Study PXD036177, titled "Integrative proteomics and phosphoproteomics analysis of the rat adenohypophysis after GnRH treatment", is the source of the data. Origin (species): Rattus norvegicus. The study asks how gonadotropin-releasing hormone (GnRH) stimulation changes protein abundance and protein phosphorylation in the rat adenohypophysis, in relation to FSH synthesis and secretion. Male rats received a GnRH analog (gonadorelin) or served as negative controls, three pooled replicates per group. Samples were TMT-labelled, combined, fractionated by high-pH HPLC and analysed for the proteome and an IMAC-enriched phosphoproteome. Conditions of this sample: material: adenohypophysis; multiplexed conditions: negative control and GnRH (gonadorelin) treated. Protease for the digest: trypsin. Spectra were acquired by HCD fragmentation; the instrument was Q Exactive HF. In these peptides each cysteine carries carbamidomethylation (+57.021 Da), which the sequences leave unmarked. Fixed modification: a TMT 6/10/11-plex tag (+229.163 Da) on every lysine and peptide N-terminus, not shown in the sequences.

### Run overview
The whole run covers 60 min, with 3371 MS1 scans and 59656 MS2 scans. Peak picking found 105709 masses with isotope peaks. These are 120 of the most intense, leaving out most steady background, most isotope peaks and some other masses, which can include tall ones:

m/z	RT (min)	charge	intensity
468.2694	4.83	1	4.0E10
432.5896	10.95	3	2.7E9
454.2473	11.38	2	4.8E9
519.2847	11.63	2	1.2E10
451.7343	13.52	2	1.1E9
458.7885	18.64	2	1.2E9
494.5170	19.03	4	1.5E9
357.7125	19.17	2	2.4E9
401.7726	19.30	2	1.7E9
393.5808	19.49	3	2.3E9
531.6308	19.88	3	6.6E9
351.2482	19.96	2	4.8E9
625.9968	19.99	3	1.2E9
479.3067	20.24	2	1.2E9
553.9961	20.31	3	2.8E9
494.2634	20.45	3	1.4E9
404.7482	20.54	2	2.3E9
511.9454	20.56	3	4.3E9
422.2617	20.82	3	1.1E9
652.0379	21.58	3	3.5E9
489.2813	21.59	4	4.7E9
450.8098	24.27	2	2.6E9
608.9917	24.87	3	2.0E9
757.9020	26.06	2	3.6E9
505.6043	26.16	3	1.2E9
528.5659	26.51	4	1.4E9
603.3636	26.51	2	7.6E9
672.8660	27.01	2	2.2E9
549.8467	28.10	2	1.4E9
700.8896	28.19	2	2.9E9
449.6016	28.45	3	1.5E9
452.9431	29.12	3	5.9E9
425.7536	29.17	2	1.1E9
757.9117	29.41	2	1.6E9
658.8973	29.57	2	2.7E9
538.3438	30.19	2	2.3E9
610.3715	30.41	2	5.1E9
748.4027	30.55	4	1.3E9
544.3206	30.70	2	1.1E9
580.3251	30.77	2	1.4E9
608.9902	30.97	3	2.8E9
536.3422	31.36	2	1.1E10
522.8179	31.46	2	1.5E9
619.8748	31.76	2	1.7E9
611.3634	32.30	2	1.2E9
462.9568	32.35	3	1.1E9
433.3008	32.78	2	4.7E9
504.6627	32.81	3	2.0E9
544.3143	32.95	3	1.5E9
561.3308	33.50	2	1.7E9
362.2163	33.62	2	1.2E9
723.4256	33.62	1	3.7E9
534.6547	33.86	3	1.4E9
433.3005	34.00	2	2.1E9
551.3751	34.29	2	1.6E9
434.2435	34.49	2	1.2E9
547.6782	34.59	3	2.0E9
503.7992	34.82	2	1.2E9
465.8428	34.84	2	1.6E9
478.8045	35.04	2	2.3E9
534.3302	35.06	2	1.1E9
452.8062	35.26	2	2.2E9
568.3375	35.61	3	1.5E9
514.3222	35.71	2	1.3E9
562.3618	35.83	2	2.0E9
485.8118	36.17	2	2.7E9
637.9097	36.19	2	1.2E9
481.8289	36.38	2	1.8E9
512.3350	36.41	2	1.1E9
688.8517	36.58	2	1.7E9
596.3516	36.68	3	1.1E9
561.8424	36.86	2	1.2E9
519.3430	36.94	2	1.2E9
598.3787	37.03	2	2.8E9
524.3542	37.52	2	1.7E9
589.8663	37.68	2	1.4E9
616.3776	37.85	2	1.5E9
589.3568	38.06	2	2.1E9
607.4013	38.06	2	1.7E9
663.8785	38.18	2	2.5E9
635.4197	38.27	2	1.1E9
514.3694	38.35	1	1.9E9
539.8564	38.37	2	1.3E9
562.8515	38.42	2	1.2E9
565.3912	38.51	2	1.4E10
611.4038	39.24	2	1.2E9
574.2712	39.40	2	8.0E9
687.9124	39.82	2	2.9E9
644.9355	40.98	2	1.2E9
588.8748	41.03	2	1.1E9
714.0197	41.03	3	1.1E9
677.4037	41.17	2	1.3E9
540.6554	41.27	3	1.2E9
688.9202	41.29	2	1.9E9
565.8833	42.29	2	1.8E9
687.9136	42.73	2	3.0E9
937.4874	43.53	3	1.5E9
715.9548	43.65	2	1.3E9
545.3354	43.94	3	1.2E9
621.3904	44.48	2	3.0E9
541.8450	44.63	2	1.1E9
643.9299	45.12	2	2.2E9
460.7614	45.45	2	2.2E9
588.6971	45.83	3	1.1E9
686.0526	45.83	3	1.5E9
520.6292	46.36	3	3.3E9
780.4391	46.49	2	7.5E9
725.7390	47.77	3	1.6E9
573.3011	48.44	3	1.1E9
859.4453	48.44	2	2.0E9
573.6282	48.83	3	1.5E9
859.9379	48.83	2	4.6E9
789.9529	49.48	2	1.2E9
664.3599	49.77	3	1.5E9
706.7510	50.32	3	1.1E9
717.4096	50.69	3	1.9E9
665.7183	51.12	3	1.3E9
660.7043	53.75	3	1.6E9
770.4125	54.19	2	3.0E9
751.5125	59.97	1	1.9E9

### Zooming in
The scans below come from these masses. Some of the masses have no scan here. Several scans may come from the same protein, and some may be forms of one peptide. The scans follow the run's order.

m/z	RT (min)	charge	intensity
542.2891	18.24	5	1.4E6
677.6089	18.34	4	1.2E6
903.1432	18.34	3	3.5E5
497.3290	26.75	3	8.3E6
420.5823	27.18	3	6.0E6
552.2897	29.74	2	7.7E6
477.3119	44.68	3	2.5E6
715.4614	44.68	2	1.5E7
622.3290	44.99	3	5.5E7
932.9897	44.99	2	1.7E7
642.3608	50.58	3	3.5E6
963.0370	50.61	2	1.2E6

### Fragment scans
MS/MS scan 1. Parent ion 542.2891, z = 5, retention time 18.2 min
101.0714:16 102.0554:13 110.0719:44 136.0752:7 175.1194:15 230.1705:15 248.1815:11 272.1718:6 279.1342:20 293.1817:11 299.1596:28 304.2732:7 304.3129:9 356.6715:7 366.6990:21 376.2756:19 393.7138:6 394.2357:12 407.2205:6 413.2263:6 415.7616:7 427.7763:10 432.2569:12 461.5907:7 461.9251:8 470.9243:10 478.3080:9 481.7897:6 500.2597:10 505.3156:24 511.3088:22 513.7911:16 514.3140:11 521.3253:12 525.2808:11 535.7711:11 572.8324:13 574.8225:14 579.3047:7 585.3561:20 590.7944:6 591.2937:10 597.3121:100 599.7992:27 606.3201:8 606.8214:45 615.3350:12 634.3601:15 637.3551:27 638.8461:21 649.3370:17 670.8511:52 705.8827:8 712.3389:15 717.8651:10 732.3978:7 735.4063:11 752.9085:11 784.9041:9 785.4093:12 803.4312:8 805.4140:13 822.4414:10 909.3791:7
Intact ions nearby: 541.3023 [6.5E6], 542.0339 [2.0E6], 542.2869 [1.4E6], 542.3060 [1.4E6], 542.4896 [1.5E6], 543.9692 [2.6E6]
Likeliest peptide: DKQWQEHVQQEEQQRPR, 99%
From: Intersectin-1 (Itsn1, Q9WVE9)
Matched peaks:
imm H 110.0719
y9^2 599.7992
b6^2 637.3551
y10^2 649.3370
imm Q 101.0714
y1 175.1194
tag ion 230.1705
b5^2 572.8324
imm E 102.0554
y8^2 535.7711
y9-17^2 591.2937
y11^2 717.8651
b7^3 470.9243
b7^2 705.8827
b3^2 415.7616
y6^2 407.2205
y9-18^2 590.7944
y2 272.1718
Likely interfering peptide: M(+15.99)KEYGEQIDPSTHR [z=4] - y3 413.2263, y4 500.2597, y5 597.3121, y6 712.3389

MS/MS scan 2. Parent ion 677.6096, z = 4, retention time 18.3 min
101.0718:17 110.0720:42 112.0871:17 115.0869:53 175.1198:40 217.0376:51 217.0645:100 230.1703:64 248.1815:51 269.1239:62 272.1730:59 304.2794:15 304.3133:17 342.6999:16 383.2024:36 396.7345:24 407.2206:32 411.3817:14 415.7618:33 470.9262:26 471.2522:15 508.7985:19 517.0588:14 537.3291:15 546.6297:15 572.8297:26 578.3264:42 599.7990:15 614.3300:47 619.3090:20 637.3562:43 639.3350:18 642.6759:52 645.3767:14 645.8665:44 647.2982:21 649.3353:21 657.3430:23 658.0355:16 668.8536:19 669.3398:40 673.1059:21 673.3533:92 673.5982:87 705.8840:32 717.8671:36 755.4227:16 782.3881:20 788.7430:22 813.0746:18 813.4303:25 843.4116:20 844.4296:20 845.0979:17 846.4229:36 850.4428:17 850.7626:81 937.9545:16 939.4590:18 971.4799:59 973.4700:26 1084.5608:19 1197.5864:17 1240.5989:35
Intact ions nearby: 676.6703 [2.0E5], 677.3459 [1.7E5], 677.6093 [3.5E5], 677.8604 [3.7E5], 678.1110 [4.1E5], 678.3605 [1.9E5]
The same neutral mass as scan 1, at another charge and at about the same time. Recurring here: scan 1's b7^2, b7^3, y1, y2, y6^2, y9^2, y10^2 and y11^2.
Likeliest peptide: DKQWQEHVQQEEQQRPR, 99%
From: Intersectin-1 (Itsn1, Q9WVE9)
Matched peaks:
prec-17^4 673.3533
prec-17^4 isotope 673.5982
tag ion 230.1703
y2 272.1730
b6^2 637.3562
imm H 110.0720
y1 175.1198
y11^2 717.8671
y13^2 846.4229
b3^2 415.7618
y6^2 407.2206
b7^2 705.8840
b5^2 572.8297
b7^3 470.9262
y6 813.4303
prec-18^4 673.1059
y10^2 649.3353
y12^2 782.3881
b4^2 508.7985
y14^2 939.4590
imm Q 101.0718
b16^3 845.0979
imm R-17 112.0871
y5^2 342.6999
b8^2 755.4227
y9^2 599.7990
b9^3 546.6297

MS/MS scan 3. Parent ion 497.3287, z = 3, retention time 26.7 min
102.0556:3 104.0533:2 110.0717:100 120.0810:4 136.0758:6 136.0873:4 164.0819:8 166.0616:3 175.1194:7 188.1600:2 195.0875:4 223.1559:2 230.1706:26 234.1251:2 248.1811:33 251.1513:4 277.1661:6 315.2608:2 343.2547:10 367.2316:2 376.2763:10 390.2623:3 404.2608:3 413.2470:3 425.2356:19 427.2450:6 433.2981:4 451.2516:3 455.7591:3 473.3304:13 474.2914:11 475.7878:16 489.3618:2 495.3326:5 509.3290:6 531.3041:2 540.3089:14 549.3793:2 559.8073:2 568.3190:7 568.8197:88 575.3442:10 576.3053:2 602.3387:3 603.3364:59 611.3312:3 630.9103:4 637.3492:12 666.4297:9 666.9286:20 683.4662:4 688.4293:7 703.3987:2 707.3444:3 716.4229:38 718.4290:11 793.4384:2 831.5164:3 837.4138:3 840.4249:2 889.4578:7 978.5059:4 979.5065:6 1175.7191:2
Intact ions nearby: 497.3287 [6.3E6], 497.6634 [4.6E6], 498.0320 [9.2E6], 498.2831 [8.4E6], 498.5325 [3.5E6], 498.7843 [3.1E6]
Likeliest peptide: YGKPIPK, 90%
From: Protein phosphatase Mn(2+)-dependent 1K (Ppm1k, A6K136)
Matched peaks:
tag ion 230.1706
y2 473.3304
y1 376.2763
b5^2 509.3290
imm Y 136.0758
y4 683.4662
b3^2 404.2608
y6^2 549.3793

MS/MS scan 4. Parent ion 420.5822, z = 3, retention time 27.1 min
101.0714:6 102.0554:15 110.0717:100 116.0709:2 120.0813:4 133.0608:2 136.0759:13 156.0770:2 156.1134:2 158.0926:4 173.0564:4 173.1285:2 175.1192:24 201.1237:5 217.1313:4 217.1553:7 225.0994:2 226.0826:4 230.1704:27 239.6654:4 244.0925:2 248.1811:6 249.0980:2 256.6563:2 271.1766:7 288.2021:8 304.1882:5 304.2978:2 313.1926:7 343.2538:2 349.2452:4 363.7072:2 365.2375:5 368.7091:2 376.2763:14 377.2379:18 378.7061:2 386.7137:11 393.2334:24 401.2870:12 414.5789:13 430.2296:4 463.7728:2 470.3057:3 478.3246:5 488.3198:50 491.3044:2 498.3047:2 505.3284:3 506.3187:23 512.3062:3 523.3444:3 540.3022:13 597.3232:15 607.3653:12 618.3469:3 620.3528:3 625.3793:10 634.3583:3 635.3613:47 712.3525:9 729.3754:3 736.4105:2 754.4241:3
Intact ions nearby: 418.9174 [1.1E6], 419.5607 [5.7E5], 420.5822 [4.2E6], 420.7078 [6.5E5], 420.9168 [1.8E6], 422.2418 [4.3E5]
Likeliest peptide: YIEHSILR, 99%
From: Sterile alpha motif domain containing 9 like (Samd9l, A0A8I6AKY8)
Matched peaks:
imm H 110.0717
y4 488.3198
b3 635.3613
tag ion 230.1704
y1 175.1192
b1 393.2334
b2 506.3187
imm E 102.0554
imm Y 136.0759
prec-18^3 414.5789
a3 607.3653
y3 401.2870
b4^2 386.7137
y5 625.3793
y2 288.2021
y2-17 271.1766
y5^2 313.1926
y5-18^2 304.1882
a2 478.3246
a1 365.2375
internal SI 201.1237
y1-17 158.0926
b5^2 430.2296
y6 754.4241
y4-18 470.3057
internal HS 225.0994
internal SI-28 173.1285
y6-18 736.4105
y6-18^2 368.7091

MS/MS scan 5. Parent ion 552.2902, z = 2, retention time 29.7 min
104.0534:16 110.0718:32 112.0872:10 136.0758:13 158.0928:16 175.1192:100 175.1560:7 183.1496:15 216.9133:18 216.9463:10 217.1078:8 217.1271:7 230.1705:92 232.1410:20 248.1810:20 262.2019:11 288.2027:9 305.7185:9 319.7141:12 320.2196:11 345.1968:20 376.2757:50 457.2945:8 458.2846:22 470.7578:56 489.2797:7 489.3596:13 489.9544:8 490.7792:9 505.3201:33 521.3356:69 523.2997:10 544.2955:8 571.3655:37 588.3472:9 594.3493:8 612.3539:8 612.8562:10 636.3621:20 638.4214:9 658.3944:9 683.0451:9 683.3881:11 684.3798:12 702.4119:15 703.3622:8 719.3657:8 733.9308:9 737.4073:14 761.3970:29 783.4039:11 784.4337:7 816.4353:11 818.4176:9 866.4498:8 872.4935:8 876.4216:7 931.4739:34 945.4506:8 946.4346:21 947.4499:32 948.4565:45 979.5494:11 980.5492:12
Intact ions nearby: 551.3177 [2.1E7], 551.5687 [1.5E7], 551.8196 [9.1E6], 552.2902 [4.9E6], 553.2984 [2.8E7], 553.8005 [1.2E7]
Likeliest peptide: no peptide assigned

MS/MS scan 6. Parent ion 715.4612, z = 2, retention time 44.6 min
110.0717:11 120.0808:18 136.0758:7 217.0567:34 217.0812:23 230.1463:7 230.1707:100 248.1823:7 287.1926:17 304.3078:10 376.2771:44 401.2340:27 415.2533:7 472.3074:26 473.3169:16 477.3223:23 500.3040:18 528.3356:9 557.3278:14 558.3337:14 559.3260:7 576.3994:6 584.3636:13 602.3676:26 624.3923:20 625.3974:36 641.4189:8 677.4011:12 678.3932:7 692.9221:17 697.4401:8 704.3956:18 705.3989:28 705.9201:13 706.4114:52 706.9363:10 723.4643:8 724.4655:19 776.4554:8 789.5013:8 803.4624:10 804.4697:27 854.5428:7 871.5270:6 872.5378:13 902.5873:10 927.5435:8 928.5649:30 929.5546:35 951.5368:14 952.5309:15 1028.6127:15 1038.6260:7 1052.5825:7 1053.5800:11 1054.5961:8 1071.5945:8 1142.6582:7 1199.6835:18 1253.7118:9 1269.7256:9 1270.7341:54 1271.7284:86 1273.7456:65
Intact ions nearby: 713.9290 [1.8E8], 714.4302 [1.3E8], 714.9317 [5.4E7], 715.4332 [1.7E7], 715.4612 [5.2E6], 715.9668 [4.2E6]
Likeliest peptide: GQIINVLSK, 90%
From: Intersectin-1 (Itsn1, Q9WVE9)
Matched peaks:
tag ion 230.1707
y1 376.2771
b4-17 624.3923
b1 287.1926
prec-17^2 706.9363
y6 902.5873
b3 528.3356
y5 789.5013
b4 641.4189
b2 415.2533
b6 854.5428
y3 576.3994
Likely interfering peptide: GNVGFVFTK [z=2] - b2 401.2340, y2 477.3223, b3 500.3040, b4 557.3278, b5 704.3956, y4 723.4643, b6 803.4624

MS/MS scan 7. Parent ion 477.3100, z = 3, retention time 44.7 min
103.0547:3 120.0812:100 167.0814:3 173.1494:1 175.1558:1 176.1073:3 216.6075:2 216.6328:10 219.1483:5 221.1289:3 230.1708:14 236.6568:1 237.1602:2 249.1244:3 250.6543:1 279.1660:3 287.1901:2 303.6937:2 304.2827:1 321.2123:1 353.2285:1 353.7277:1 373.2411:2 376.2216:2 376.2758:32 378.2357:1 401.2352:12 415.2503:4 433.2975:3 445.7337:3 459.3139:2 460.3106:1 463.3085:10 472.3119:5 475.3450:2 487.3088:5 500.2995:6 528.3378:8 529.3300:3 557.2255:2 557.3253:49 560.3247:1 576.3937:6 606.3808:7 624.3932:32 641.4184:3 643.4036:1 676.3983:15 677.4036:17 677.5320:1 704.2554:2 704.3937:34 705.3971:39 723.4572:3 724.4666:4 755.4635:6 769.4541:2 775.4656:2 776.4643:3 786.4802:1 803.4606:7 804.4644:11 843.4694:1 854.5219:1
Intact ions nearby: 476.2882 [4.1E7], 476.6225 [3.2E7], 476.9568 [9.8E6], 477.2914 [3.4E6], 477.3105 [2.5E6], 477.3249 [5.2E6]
The same neutral mass as scan 6, in a different charge state and at about the same time. The peaks in common include scan 6's b1, b2, b3, b4, y1 and y3.
Likeliest peptide: GQIINVLSK, 99%
From: Intersectin-1 (Itsn1, Q9WVE9)
Matched peaks:
y1 376.2758
b4-17 624.3932
tag ion 230.1708
y2 463.3085
b3 528.3378
b5 755.4635
y3 576.3937
b2 415.2503
b4 641.4184
b1 287.1901
b6 854.5219
Likely interfering peptide: GNVGFVFTK [z=3] - b2 401.2352, b3 500.2995, b4 557.3253, b5 704.3937, y4 723.4572, b6 803.4606

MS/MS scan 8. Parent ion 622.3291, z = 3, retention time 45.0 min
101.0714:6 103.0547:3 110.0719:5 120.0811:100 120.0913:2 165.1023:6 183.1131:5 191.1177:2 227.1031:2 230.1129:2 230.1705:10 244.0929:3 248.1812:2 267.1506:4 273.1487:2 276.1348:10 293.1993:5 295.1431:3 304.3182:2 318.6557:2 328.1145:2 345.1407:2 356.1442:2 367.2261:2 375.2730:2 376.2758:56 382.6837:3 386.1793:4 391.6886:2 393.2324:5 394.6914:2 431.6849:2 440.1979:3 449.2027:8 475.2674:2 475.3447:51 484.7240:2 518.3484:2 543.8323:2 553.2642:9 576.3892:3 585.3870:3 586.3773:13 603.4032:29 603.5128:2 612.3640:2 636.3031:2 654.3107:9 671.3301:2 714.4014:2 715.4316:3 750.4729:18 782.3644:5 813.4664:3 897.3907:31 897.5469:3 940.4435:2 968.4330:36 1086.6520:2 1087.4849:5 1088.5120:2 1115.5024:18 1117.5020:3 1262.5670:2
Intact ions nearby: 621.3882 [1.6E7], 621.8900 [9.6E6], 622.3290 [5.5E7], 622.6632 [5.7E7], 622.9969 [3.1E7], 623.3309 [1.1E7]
Likeliest peptide: YCTQDAFFQVK, 99%
From: Delta(3,5)-Delta(2,4)-dienoyl-CoA isomerase, mitochondrial (Ech1, Q62651)
Matched peaks:
imm F 120.0811
y1 376.2758
y2 475.3447
b6 968.4330
b5 897.3907
y3 603.4032
b7 1115.5024
y4 750.4729
y3-17 586.3773
tag ion 230.1705
internal FQ 276.1348
b3 654.3107
b2 553.2642
imm Q 101.0714
b1 393.2324
b4 782.3644
internal FF-28 267.1506
internal QD 244.0929
y5 897.5469
internal FF 295.1431
internal TQD 345.1407
y4-17^2 367.2261
b3-18 636.3031
a6 940.4435
internal TQ 230.1129
b8 1262.5670

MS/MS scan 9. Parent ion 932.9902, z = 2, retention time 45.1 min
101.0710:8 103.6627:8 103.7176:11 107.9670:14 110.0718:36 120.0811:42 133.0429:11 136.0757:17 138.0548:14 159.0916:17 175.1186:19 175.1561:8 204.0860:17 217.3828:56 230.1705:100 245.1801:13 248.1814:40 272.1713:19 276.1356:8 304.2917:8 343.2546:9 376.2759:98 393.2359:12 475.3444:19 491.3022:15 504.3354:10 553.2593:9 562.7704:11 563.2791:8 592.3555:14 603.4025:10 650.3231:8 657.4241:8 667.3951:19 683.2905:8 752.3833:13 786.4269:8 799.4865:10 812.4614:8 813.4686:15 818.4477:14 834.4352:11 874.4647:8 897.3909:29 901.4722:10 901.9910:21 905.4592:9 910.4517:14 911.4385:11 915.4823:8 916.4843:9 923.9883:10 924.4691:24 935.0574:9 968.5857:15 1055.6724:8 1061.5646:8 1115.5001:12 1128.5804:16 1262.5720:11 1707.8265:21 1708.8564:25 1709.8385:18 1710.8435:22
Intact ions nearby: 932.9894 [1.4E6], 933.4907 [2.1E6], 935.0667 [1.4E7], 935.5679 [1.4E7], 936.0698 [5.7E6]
The same neutral mass as scan 8, at another charge and at about the same time. Shared peaks include that scan's b1, b2, b5, b7, b8, y1, y2 and y3.
Likeliest peptide: YCTQDAFFQVK, 99%
From: Delta(3,5)-Delta(2,4)-dienoyl-CoA isomerase, mitochondrial (Ech1, Q62651)
Matched peaks:
tag ion 230.1705
y1 376.2759
imm F 120.0811
b5 897.3909
prec-17^2 924.4691
y2 475.3444
imm Y 136.0757
y6 968.5857
b1 393.2359
b7 1115.5001
b8 1262.5720
imm C(cam) 133.0429
y3 603.4025
prec-18^2 923.9883
b2 553.2593
imm Q 101.0710

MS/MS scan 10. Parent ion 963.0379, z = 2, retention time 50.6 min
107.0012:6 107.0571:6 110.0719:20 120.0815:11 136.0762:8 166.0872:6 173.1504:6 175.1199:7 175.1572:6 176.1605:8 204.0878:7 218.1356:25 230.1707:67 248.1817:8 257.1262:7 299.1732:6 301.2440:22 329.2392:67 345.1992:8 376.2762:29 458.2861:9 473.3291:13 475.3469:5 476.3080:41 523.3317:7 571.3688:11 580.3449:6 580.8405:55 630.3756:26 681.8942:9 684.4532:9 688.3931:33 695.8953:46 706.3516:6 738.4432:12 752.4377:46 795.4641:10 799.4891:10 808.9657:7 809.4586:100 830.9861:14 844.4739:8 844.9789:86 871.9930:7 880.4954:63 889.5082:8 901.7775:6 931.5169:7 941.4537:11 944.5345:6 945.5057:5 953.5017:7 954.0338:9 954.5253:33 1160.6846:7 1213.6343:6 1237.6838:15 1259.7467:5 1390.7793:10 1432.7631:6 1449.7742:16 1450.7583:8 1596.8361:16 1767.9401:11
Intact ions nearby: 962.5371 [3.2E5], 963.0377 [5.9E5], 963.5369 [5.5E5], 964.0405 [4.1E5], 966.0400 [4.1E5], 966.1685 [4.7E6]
Likeliest peptide: VFPDKDVMLNAAF, 99%
From: Delta(3,5)-Delta(2,4)-dienoyl-CoA isomerase, mitochondrial (Ech1, Q62651)
Matched peaks:
b10^2 809.4586
b11^2 844.9789
tag ion 230.1707
b1 329.2392
b12^2 880.4954
b6^2 580.8405
b9^2 752.4377
b8^2 695.8953
b2 476.3080
b4 688.3931
prec-17^2 954.5253
b7^2 630.3756
a1 301.2440
y11 1449.7742
y12 1596.8361
y9 1237.6838
imm F 120.0815
b8 1390.7793
prec-18^2 954.0338
b6 1160.6846
internal NAA 257.1262
y1 166.0872
internal LNA 299.1732
b7 1259.7467

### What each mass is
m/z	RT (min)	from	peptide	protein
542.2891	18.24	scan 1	DKQWQEHVQQEEQQRPR	Itsn1
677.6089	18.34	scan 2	DKQWQEHVQQEEQQRPR	Itsn1
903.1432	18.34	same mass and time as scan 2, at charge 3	DKQWQEHVQQEEQQRPR	Itsn1
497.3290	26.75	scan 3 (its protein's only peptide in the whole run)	YGKPIPK	Ppm1k (rests on one peptide)
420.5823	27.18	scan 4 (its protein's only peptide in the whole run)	YIEHSILR	Samd9l (rests on one peptide)
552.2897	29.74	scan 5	unassigned	-
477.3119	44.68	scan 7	GQIINVLSK	Itsn1
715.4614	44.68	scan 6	GQIINVLSK	Itsn1
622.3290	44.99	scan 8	YCTQDAFFQVK	Ech1
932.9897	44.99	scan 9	YCTQDAFFQVK	Ech1
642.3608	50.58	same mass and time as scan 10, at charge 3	VFPDKDVMLNAAF	Ech1
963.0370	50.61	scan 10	VFPDKDVMLNAAF	Ech1

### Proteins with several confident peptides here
- Scans 1, 2, 6 and 7: 2 peptides of Intersectin-1 (Itsn1, Q9WVE9). These scans cover residues 656-672 and 1171-1179 of its 1713 residues.
- Scans 8, 9 and 10: 2 peptides of Delta(3,5)-Delta(2,4)-dienoyl-CoA isomerase, mitochondrial (Ech1, Q62651). These scans cover residues 185-195 and 245-257 of its 327 residues.